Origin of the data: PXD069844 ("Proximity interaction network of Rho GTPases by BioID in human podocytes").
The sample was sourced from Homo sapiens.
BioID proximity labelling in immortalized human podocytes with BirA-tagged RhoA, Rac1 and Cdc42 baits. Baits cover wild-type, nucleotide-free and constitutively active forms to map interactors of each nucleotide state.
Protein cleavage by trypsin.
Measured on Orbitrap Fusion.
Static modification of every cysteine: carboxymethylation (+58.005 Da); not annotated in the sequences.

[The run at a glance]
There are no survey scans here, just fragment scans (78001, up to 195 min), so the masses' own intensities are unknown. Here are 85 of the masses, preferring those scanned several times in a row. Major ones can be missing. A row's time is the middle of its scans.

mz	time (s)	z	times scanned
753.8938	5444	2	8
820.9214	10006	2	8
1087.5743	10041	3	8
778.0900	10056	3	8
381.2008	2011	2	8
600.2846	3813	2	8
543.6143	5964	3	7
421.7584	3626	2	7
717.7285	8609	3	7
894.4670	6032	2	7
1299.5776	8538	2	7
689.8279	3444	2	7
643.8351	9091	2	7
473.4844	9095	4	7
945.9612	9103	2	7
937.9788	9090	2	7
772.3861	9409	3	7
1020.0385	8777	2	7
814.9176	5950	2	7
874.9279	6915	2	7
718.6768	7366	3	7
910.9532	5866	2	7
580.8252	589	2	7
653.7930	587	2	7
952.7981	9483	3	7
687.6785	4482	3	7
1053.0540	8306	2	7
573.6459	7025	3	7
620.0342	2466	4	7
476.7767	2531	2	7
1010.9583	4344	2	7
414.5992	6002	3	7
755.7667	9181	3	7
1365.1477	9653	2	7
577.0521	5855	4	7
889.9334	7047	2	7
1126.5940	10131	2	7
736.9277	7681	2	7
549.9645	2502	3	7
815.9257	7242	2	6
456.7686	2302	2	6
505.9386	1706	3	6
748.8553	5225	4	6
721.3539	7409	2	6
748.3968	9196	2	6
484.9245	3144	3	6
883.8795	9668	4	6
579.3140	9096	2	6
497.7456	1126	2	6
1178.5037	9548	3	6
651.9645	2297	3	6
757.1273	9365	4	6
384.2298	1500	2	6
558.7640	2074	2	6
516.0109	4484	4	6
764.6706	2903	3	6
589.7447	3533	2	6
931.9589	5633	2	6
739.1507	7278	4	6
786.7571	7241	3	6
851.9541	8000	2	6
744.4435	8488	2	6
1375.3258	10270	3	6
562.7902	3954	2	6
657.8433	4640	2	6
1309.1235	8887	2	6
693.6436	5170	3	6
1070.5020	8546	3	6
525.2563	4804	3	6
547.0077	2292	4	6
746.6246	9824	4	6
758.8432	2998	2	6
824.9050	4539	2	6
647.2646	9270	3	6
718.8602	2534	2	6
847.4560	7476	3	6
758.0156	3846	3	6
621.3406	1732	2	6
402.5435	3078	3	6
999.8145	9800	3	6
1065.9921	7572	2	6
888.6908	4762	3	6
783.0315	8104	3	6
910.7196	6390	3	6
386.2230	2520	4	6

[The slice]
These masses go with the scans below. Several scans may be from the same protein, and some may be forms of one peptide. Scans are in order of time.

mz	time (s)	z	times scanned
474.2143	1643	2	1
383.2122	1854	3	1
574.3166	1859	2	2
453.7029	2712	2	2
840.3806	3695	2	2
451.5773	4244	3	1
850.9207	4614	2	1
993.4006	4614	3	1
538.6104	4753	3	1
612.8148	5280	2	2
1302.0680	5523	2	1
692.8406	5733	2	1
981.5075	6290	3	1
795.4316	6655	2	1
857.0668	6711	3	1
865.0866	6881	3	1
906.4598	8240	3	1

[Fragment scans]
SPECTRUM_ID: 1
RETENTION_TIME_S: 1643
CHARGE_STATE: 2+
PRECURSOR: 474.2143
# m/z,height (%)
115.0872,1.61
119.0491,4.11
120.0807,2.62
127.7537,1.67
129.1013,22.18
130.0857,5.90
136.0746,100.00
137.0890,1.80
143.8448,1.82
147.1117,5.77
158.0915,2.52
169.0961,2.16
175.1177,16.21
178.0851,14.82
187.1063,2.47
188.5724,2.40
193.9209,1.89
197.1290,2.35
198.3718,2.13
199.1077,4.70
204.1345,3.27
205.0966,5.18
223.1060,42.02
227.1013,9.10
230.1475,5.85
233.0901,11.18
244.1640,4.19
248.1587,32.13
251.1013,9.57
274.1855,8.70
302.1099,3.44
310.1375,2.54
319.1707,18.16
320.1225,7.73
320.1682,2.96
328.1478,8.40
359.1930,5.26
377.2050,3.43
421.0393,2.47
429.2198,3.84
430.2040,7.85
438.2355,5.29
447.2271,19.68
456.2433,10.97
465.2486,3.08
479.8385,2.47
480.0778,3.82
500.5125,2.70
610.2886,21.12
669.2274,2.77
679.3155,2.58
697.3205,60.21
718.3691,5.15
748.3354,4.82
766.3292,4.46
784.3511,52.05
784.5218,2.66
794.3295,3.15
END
Peak assignments: 175.1177 [y1]; 319.1707 [y3]; 447.2271 [y4]; 610.2886 [y5]; 697.3205 [y6]; 784.3511 [y7]; 251.1013 [b2]; 158.0915 [y1-17]; 429.2198 [y4-18]; 430.2040 [y4-17]; 679.3155 [y6-18]; 233.0901 [b2-18]; 320.1225 [b3-18]; 223.1060 [a2]; 310.1375 [a3]; 136.0746 [Imm-Y]
Rank 1: YSSYQGSR (99%)
Source protein: Partitioning defective 3 homolog (PARD3, Q8TEW0)

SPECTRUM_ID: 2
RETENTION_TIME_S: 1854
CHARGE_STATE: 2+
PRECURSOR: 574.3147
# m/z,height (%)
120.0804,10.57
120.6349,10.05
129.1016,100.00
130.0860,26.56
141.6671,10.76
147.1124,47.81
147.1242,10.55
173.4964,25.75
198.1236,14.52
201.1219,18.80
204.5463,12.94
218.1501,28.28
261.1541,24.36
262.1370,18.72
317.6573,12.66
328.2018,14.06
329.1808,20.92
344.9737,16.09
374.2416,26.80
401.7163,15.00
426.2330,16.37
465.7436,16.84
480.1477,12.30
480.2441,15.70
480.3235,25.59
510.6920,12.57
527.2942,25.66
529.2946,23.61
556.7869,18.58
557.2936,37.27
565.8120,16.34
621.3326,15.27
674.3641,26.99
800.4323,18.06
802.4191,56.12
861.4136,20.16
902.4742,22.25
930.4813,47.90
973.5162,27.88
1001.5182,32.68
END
Peak assignments: 147.1124 [y1]; 218.1501 [y2]; 621.3326 [y5]; 527.2942 [b4]; 674.3641 [b5]; 802.4191 [b6]; 401.7163 [b6(2+)]; 930.4813 [b7]; 465.7436 [b7(2+)]; 1001.5182 [b8]; 129.1016 [y1-18]; 130.0860 [y1-17]; 201.1219 [y2-17]; 329.1808 [y3-17]; 861.4136 [y7-17]; 973.5162 [a8]; 120.0804 [Imm-F]
Rank 1: LRQEFQQAK (99%)
Source protein: Partitioning defective 3 homolog (PARD3, Q8TEW0)

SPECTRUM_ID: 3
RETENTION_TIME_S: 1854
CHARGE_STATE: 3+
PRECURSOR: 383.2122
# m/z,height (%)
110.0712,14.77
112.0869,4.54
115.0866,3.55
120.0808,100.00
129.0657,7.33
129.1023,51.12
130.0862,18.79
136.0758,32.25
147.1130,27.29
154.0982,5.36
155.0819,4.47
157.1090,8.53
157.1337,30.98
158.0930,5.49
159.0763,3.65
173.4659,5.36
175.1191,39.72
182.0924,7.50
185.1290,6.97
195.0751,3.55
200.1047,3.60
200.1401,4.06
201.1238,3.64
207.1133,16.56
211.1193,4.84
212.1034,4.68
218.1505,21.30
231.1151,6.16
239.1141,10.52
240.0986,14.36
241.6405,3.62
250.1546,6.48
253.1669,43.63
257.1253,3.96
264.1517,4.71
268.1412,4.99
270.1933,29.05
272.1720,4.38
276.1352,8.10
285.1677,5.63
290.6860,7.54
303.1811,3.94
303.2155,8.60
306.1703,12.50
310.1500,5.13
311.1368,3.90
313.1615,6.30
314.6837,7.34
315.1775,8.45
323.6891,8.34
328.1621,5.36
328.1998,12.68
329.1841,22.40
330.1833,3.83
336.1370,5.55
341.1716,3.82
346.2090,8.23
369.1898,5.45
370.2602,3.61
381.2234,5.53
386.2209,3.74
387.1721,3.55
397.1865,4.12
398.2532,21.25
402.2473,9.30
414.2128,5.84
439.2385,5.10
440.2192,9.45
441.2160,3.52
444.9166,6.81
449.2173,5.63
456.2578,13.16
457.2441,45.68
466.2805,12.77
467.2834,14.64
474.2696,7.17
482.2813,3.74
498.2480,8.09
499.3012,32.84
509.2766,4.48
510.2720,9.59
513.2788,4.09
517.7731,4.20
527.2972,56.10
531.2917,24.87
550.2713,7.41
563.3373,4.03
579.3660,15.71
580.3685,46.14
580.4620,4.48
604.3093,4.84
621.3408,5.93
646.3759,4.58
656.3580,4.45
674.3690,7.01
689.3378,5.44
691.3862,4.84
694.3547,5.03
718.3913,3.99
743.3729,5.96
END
Same neutral mass as scan 2, in a different charge state and at about the same time. Shared peaks include scan 2's b4, b5, y1, y2 and y5.
Peak assignments: 147.1130 [y1]; 218.1505 [y2]; 346.2090 [y3]; 474.2696 [y4]; 621.3408 [y5]; 517.7731 [y8(2+)]; 270.1933 [b2]; 398.2532 [b3]; 527.2972 [b4]; 264.1517 [b4(2+)]; 674.3690 [b5]; 129.1023 [y1-18]; 130.0862 [y1-17]; 200.1401 [y2-18]; 201.1238 [y2-17]; 328.1998 [y3-18]; 329.1841 [y3-17]; 456.2578 [y4-18]; 457.2441 [y4-17]; 604.3093 [y5-17]; 253.1669 [b2-17]; 381.2234 [b3-17]; 510.2720 [b4-17]; 656.3580 [b5-18]; 370.2602 [a3]; 499.3012 [a4]; 328.1621 [int(QQA)]; 414.2128 [int(RQE)]; 112.0869 [Imm-R-17]; 120.0808 [Imm-F]
Rank 1: LRQEFQQAK (99%)
Source protein: Partitioning defective 3 homolog (PARD3, Q8TEW0)

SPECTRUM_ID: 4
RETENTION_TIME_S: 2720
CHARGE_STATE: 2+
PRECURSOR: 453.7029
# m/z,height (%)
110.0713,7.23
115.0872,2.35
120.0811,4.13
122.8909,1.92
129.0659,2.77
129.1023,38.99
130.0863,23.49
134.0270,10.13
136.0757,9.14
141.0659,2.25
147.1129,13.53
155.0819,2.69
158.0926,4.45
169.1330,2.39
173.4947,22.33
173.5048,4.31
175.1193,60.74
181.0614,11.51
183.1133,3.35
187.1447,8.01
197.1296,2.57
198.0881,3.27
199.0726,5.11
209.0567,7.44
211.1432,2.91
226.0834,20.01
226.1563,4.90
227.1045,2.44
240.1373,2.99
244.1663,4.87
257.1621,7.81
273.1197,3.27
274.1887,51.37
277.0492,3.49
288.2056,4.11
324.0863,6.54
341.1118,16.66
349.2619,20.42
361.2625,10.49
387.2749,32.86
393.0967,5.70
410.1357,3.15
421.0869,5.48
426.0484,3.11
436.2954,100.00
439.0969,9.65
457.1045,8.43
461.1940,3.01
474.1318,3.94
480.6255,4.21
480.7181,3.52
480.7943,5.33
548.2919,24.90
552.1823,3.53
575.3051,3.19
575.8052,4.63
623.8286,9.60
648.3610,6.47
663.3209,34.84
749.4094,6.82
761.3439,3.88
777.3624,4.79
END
Peak assignments: 175.1193 [y1]; 274.1887 [y2]; 387.2749 [y3]; 548.2919 [y4]; 663.3209 [y5]; 777.3624 [y6]; 158.0926 [y1-17]; 257.1621 [y2-17]; 226.0834 [b2-18]; 341.1118 [b3-18]
Rank 1: ENDCIVR (99%)
Source protein: Partitioning defective 3 homolog (PARD3, Q8TEW0)

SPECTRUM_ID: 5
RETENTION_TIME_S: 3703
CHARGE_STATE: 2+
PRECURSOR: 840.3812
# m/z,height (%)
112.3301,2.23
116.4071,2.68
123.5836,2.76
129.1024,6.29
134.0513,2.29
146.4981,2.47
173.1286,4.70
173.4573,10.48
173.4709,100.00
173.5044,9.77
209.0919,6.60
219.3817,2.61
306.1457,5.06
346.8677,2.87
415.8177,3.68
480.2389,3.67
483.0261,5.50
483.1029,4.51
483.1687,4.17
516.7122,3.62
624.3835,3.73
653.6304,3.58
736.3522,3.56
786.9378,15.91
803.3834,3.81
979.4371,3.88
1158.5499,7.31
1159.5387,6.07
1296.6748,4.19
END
Peak assignments: 803.3834 [y6]; 1158.5499 [y10]; 736.3522 [y13(2+)]; 209.0919 [b2]; 306.1457 [b3]; 129.1024 [y1-18]
Rank 1: [Gln->pyro-Glu]-QPPSEGPSNYDSYKK (90%)
Source protein: Partitioning defective 3 homolog (PARD3, Q8TEW0)

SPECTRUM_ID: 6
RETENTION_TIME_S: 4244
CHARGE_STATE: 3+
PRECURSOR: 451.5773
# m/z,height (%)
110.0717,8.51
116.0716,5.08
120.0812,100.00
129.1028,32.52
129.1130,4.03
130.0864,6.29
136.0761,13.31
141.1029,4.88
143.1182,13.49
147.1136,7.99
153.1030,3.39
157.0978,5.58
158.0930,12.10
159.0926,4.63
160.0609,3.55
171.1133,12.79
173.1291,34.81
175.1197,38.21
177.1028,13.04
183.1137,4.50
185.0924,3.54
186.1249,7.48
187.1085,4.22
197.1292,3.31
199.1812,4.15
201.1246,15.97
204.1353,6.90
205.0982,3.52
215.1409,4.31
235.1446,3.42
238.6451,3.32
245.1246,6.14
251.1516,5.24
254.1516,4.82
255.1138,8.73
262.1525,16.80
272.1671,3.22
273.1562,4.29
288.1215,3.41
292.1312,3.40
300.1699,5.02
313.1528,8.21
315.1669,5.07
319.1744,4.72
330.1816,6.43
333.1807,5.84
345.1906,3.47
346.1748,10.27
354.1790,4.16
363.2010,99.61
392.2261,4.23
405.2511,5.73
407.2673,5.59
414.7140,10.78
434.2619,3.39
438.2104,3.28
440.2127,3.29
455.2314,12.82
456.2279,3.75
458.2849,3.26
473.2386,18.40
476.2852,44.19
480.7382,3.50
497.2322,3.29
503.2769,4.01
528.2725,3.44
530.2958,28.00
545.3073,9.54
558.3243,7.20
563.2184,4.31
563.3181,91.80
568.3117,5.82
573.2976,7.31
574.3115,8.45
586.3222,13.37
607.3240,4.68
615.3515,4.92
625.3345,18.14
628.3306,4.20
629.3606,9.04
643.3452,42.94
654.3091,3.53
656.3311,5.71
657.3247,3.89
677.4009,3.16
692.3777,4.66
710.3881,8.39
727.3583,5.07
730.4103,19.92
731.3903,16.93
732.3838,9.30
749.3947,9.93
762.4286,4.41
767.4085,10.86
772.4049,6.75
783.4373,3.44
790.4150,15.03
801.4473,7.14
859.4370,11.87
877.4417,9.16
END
Peak assignments: 175.1197 [y1]; 262.1525 [y2]; 363.2010 [y3]; 476.2852 [y4]; 238.6451 [y4(2+)]; 563.3181 [y5]; 710.3881 [y6]; 767.4085 [y7]; 186.1249 [b2]; 473.2386 [b5]; 586.3222 [b6]; 643.3452 [b7]; 790.4150 [b8]; 877.4417 [b9]; 158.0930 [y1-17]; 245.1246 [y2-17]; 345.1906 [y3-18]; 346.1748 [y3-17]; 545.3073 [y5-18]; 273.1562 [y5-18(2+)]; 692.3777 [y6-18]; 749.3947 [y7-18]; 455.2314 [b5-18]; 568.3117 [b6-18]; 625.3345 [b7-18]; 772.4049 [b8-18]; 859.4370 [b9-18]; 558.3243 [a6]; 615.3515 [a7]; 143.1182 [int(GL-28)]; 171.1133 [int(GL)]; 173.1291 [int(SI-28)]; 177.1028 [int(GF-28)]; 183.1137 [int(SI-18)]; 197.1292 [int(IT-18)]; 201.1246 [int(SI)]; 205.0982 [int(GF)]; 215.1409 [int(IT)]; 288.1215 [int(GTE)]; 292.1312 [int(GFS)]; 120.0812 [Imm-F]; 129.1130 [Imm-R]
Rank 1: KGTEGLGFSITSR (99%)
Source protein: Partitioning defective 3 homolog (PARD3, Q8TEW0)

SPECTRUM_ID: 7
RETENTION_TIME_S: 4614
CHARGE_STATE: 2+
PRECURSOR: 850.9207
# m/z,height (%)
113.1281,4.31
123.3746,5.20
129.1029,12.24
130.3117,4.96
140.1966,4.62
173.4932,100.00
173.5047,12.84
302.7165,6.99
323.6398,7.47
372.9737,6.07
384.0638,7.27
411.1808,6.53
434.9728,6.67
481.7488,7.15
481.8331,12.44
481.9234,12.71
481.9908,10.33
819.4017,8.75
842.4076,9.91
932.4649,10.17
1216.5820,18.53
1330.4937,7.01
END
Peak assignments: 932.4649 [y8]; 411.1808 [b4]; 129.1029 [y1-18]; 842.4076 [prec-17(2+)]
Rank 1: [Gln->pyro-Glu]-QIADETKLNTVDDQK (60%)
Source protein: a variant or close relative of Partitioning defective 3 homolog (PARD3, Q8TEW0), if the peptide is right

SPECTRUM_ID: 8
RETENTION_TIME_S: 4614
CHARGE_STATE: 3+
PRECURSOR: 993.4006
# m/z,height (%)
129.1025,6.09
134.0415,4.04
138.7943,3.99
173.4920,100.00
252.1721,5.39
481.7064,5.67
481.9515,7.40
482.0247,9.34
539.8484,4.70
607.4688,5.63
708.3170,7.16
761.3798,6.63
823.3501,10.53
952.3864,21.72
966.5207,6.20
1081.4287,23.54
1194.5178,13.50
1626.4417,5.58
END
Peak assignments: 708.3170 [y6]; 823.3501 [y7]; 952.3864 [y8]; 1081.4287 [y9]; 1194.5178 [y10]; 761.3798 [b7]
Rank 1: SYDKPAVDDDDEGM[Oxidation]ETLEEDTEESSR (60%)
Source protein: Partitioning defective 3 homolog (PARD3, Q8TEW0), if the peptide is right

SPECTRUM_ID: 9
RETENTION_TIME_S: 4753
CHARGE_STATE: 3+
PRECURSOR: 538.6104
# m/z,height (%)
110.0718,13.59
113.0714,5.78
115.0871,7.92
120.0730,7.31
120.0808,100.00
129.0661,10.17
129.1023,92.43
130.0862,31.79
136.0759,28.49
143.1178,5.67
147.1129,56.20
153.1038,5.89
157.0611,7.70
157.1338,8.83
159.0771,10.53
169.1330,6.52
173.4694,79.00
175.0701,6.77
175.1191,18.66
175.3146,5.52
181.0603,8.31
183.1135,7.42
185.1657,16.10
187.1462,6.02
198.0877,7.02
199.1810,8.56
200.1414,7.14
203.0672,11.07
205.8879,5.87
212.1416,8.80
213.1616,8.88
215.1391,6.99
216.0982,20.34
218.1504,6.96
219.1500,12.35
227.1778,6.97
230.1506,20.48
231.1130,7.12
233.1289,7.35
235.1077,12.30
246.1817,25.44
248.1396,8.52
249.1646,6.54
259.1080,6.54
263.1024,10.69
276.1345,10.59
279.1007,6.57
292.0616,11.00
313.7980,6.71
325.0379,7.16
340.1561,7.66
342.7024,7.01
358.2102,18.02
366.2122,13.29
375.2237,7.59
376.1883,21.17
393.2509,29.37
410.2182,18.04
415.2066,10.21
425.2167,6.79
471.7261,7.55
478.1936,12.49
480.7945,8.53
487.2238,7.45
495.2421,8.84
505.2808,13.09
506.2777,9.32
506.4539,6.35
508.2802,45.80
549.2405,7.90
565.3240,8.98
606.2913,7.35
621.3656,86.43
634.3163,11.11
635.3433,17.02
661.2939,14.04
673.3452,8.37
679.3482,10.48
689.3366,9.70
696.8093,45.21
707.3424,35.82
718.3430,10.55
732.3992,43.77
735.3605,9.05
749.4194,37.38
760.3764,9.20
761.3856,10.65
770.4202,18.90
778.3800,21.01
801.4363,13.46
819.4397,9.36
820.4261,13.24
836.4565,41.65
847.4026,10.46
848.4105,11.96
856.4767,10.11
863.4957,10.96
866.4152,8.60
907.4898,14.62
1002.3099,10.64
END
Peak assignments: 147.1129 [y1]; 246.1817 [y2]; 393.2509 [y3]; 508.2802 [y4]; 621.3656 [y5]; 749.4194 [y6]; 836.4565 [y7]; 907.4898 [y8]; 230.1506 [b2]; 358.2102 [b3]; 505.2808 [b4]; 707.3424 [b6]; 778.3800 [b7]; 129.1023 [y1-18]; 130.0862 [y1-17]; 732.3992 [y6-17]; 366.2122 [y6-18(2+)]; 819.4397 [y7-17]; 410.2182 [y7-17(2+)]; 212.1416 [b2-18]; 689.3366 [b6-18]; 760.3764 [b7-18]; 847.4026 [b8-18]; 679.3482 [a6]; 159.0771 [int(AS)]; 175.0701 [int(SD-28)]; 198.0877 [int(SQ-18)]; 203.0672 [int(SD)]; 216.0982 [int(SQ)]; 235.1077 [int(FS)]; 248.1396 [int(QF-28)]; 263.1024 [int(DF)]; 276.1345 [int(QF)]; 376.1883 [int(LDF)]; 478.1936 [int(QFSD)]; 120.0808 [Imm-F]
Rank 1: TKQFSDASQLDFVK (99%)
Source protein: Partitioning defective 3 homolog (PARD3, Q8TEW0)

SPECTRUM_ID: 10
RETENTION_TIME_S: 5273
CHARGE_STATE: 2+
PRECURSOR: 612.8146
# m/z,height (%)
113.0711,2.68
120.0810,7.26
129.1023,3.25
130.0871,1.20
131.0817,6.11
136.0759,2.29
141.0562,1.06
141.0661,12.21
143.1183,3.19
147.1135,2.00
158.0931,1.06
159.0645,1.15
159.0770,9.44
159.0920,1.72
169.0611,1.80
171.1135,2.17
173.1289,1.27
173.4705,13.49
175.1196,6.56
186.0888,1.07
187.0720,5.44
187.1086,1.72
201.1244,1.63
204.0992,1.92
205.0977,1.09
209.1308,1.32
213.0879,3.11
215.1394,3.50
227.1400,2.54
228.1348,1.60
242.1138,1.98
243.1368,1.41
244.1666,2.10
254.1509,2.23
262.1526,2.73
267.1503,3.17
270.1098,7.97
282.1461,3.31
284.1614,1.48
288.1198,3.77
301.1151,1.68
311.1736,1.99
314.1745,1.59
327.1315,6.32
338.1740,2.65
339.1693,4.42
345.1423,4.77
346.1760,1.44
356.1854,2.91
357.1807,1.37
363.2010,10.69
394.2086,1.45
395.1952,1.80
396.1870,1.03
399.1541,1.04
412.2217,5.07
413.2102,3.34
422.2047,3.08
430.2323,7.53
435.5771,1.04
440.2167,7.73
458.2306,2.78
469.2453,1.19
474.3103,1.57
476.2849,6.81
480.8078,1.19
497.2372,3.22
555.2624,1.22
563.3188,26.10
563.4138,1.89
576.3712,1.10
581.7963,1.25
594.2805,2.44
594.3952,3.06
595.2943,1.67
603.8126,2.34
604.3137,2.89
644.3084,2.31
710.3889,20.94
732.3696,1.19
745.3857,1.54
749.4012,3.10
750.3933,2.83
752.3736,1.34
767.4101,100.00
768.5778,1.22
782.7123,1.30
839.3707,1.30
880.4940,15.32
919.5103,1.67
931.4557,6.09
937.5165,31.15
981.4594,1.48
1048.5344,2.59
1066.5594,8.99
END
Relative to scan 6, this peptide measures about 128.10 Da lighter. The peaks in common include scan 6's y1, y2, y3, y4, y5, y6 and y7. Shifted by that mass: scan 6's b5 to 345.1423 (b4 here), b6 to 458.2306 (b5 here).
Peak assignments: 175.1196 [y1]; 262.1526 [y2]; 363.2010 [y3]; 476.2849 [y4]; 563.3188 [y5]; 710.3889 [y6]; 767.4101 [y7]; 880.4940 [y8]; 937.5165 [y9]; 1066.5594 [y10]; 159.0770 [b2]; 288.1198 [b3]; 345.1423 [b4]; 458.2306 [b5]; 158.0931 [y1-17]; 346.1760 [y3-17]; 749.4012 [y7-18]; 919.5103 [y9-18]; 141.0661 [b2-18]; 270.1098 [b3-18]; 327.1315 [b4-18]; 440.2167 [b5-18]; 497.2372 [b6-18]; 644.3084 [b7-18]; 131.0817 [a2]; 430.2323 [a5]; 603.8126 [prec-18(2+)]; 143.1183 [int(GL-28)]; 169.0611 [int(EG-18)]; 171.1135 [int(GL)]; 173.1289 [int(SI-28)]; 187.0720 [int(EG)]; 201.1244 [int(SI)]; 205.0977 [int(GF)]; 215.1394 [int(IT)]; 228.1348 [int(GLG)]; 357.1807 [int(EGLG)]; 120.0810 [Imm-F]; 604.3137 [prec-18(2+)+i]
Rank 1: GTEGLGFSITSR (99%)
Source protein: Partitioning defective 3 homolog (PARD3, Q8TEW0)

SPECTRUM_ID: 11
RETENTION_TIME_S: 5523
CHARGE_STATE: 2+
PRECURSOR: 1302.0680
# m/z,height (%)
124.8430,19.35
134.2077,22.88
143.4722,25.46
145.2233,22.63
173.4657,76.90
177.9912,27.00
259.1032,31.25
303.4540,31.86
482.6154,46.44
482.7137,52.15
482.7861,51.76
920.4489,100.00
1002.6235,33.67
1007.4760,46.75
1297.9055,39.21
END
Peak assignments: 920.4489 [y9]; 1007.4760 [y10]
Rank 1: NASSVSQDSWEQNYSPGEGFQSAK (60%)
Source protein: Partitioning defective 3 homolog (PARD3, Q8TEW0), if the peptide is right

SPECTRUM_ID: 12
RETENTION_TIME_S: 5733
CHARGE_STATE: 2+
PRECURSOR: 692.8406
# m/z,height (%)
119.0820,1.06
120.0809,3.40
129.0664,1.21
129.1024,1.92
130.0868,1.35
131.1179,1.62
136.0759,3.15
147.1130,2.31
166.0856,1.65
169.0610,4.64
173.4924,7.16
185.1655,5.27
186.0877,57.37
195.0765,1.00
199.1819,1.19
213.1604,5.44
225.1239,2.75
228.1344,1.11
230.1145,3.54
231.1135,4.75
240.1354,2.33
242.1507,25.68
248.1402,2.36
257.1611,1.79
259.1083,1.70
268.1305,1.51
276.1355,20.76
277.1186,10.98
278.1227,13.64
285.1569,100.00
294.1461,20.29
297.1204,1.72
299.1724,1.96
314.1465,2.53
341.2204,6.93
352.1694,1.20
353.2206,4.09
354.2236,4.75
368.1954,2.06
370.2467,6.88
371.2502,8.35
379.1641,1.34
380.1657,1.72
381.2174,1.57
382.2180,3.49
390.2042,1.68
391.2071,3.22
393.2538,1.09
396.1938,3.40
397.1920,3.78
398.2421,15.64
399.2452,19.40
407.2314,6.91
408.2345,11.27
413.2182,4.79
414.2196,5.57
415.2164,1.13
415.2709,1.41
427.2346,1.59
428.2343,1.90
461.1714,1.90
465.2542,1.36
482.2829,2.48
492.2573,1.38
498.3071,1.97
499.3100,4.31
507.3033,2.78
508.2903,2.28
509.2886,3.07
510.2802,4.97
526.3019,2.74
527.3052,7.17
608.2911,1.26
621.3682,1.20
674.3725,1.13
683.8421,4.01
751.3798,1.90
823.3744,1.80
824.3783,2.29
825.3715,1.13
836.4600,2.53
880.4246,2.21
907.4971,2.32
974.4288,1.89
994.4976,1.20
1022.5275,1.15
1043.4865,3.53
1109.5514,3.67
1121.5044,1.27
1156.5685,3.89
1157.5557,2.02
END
Against scan 9, this peptide measures about 229.14 Da lighter. Recurring here: that scan's y1, y3, y5, y7 and y8. Shifted by that mass: scan 9's b4 to 276.1355 (b2 here).
Peak assignments: 147.1130 [y1]; 393.2538 [y3]; 621.3682 [y5]; 836.4600 [y7]; 907.4971 [y8]; 1022.5275 [y9]; 1109.5514 [y10]; 276.1355 [b2]; 129.1024 [y1-18]; 130.0868 [y1-17]; 259.1083 [b2-17]; 461.1714 [b4-17]; 974.4288 [b9-18]; 1121.5044 [b10-18]; 248.1402 [a2]; 683.8421 [prec-18(2+)]; 120.0809 [Imm-F]
Rank 1: QFSDASQLDFVK (90%)
Source protein: Partitioning defective 3 homolog (PARD3, Q8TEW0)

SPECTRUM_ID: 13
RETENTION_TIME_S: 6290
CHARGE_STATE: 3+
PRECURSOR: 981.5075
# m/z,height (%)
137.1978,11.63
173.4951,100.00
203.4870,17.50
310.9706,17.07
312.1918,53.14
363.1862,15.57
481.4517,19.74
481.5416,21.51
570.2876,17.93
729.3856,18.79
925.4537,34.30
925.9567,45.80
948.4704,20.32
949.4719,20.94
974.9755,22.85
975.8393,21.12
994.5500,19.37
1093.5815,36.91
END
Peak assignments: 363.1862 [y3]; 948.4704 [y8]; 925.4537 [y16(2+)]; 974.9755 [y17(2+)]; 312.1918 [b3]; 994.5500 [b8]; 975.8393 [prec-17(3+)]; 925.9567 [y16(2+)+i]; 949.4719 [y8+i]
Rank 1: TPIIWFHVVPAANKEQYEQLSQSEK (60%)
Source protein: Partitioning defective 3 homolog (PARD3, Q8TEW0), if the peptide is right

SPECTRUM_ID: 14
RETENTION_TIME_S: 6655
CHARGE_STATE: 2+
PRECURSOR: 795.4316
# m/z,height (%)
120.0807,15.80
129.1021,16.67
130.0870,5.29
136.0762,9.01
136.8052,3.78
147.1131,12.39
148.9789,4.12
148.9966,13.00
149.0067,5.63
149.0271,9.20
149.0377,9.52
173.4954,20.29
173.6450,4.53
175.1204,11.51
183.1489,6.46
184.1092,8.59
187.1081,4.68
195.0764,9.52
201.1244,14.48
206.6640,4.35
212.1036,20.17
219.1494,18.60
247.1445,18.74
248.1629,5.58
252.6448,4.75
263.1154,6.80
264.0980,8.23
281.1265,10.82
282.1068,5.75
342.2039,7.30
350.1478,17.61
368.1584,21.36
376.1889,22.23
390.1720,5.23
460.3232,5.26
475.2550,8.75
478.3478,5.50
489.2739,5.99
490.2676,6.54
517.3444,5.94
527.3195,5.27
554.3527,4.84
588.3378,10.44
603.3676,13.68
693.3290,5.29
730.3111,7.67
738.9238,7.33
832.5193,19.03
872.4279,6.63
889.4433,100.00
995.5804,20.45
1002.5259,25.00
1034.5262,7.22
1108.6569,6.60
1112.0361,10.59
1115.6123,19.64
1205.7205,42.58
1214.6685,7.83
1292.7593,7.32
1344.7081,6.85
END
Peak assignments: 175.1204 [y1]; 490.2676 [y4]; 889.4433 [y8]; 1002.5259 [y9]; 1115.6123 [y10]; 1214.6685 [y11]; 247.1445 [b2]; 376.1889 [b3]; 475.2550 [b4]; 588.3378 [b5]; 872.4279 [y8-17]; 219.1494 [a2]; 342.2039 [int(EVL)]; 120.0807 [Imm-F]
Rank 1: FVEVLLPNSTLSDR (99%)
Source protein: Sterile alpha motif domain-containing protein 9 (SAMD9, Q5K651)
Looks chimeric with: NPSSPLYTTLGVITK [z=2] - 147.1131 [y1]; 212.1036 [b2]; 248.1629 [y2]; 832.5193 [y8]; 995.5804 [y9]; 1205.7205 [y11]; 1292.7593 [y12]

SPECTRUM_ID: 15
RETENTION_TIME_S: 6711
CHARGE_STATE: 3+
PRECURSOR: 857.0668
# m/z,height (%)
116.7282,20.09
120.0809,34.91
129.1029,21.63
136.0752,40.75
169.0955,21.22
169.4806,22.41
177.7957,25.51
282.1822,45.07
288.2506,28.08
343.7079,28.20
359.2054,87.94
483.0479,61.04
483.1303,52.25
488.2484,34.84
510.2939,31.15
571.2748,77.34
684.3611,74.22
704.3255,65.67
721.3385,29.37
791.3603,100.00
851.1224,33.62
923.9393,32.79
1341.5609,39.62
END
Peak assignments: 359.2054 [y3]; 488.2484 [y4]; 704.3255 [y6]; 791.3603 [y7]; 1341.5609 [y12]; 571.2748 [b6]; 684.3611 [b7]; 282.1822 [int(PAL)]; 120.0809 [Imm-F]
Rank 1: SSDPALIGLSTSVSDSNFSSEEPSR (90%)
Source protein: Partitioning defective 3 homolog (PARD3, Q8TEW0)

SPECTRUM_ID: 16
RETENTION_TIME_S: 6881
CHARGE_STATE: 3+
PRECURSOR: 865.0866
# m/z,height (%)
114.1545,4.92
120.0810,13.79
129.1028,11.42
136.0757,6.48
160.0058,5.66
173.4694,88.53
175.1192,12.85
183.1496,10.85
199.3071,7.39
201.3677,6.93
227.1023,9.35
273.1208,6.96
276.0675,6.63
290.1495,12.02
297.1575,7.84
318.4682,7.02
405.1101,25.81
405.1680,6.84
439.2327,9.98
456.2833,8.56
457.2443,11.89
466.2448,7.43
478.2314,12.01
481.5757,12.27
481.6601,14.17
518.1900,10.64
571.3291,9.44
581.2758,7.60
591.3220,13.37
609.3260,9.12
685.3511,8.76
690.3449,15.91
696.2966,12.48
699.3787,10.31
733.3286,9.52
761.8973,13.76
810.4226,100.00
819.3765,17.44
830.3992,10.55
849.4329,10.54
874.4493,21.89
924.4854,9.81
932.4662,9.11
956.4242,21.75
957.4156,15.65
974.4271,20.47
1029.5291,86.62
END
Peak assignments: 175.1192 [y1]; 290.1495 [y2]; 405.1680 [y3]; 690.3449 [y6]; 819.3765 [y7]; 932.4662 [y8]; 1029.5291 [y9]; 761.8973 [y14(2+)]; 810.4226 [y15(2+)]; 276.0675 [b2]; 405.1101 [b3]; 518.1900 [b4]; 733.3286 [b6]; 974.4271 [b9]; 273.1208 [y2-17]; 956.4242 [b9-18]; 957.4156 [b9-17]; 227.1023 [int(PE)]; 478.2314 [int(PPGPE)]
Rank 1: CNELKSPGSPPGPELPIETALDDR (99%)
Source protein: Partitioning defective 3 homolog (PARD3, Q8TEW0)

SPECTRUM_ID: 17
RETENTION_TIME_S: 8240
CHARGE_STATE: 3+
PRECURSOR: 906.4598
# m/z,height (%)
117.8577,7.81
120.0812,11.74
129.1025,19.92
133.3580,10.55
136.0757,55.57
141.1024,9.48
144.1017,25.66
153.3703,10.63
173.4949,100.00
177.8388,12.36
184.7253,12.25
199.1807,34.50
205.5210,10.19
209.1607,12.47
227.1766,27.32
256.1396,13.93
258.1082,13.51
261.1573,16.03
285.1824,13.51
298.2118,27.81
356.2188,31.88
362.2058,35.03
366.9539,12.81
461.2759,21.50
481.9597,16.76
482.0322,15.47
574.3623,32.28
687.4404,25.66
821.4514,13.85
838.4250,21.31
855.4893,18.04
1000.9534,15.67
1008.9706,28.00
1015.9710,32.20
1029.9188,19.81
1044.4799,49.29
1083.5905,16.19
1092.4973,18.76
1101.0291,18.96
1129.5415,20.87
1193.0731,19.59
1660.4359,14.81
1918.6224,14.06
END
Peak assignments: 261.1573 [y2]; 362.2058 [y3]; 461.2759 [y4]; 574.3623 [y5]; 687.4404 [y6]; 227.1766 [b2]; 129.1025 [y1-18]; 199.1807 [a2]; 136.0757 [Imm-Y]
Rank 1: LLTGNQDLLDNSYYEQYILVTNK (90%)
Source protein: Sterile alpha motif domain-containing protein 9 (SAMD9, Q5K651)

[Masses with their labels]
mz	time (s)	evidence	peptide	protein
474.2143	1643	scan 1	YSSYQGSR	PARD3
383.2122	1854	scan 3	LRQEFQQAK	PARD3
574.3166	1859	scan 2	LRQEFQQAK	PARD3
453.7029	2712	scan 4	ENDCIVR	PARD3
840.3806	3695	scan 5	[Gln->pyro-Glu]-QPPSEGPSNYDSYKK	PARD3
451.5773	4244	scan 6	KGTEGLGFSITSR	PARD3
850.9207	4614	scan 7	[Gln->pyro-Glu]-QIADETKLNTVDDQK (uncertain)	a variant or close relative of PARD3, if the peptide is right
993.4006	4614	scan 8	SYDKPAVDDDDEGM[Oxidation]ETLEEDTEESSR (uncertain)	PARD3, if the peptide is right
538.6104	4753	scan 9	TKQFSDASQLDFVK	PARD3
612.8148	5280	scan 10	GTEGLGFSITSR	PARD3
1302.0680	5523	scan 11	NASSVSQDSWEQNYSPGEGFQSAK (uncertain)	PARD3, if the peptide is right
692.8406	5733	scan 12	QFSDASQLDFVK	PARD3
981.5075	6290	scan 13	TPIIWFHVVPAANKEQYEQLSQSEK (uncertain)	PARD3, if the peptide is right
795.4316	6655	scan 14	FVEVLLPNSTLSDR	SAMD9
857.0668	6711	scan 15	SSDPALIGLSTSVSDSNFSSEEPSR	PARD3
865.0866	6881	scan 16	CNELKSPGSPPGPELPIETALDDR	PARD3
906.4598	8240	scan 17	LLTGNQDLLDNSYYEQYILVTNK	SAMD9

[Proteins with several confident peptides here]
- Scans 1, 2, 3, 4, 5, 6, 9, 10, 12, 15 and 16: 10 peptides of Partitioning defective 3 homolog (PARD3, Q8TEW0). These scans cover residues 143-167, 320-326, 466-478, 687-710, 833-846, 1157-1165, 1259-1266 and 1301-1315 of its 1356 residues. Scans 7, 8, 11 and 13 may belong here too.
- Scans 14 and 17: 2 peptides of Sterile alpha motif domain-containing protein 9 (SAMD9, Q5K651). These scans cover residues 289-302 and 397-419 of its 1589 residues.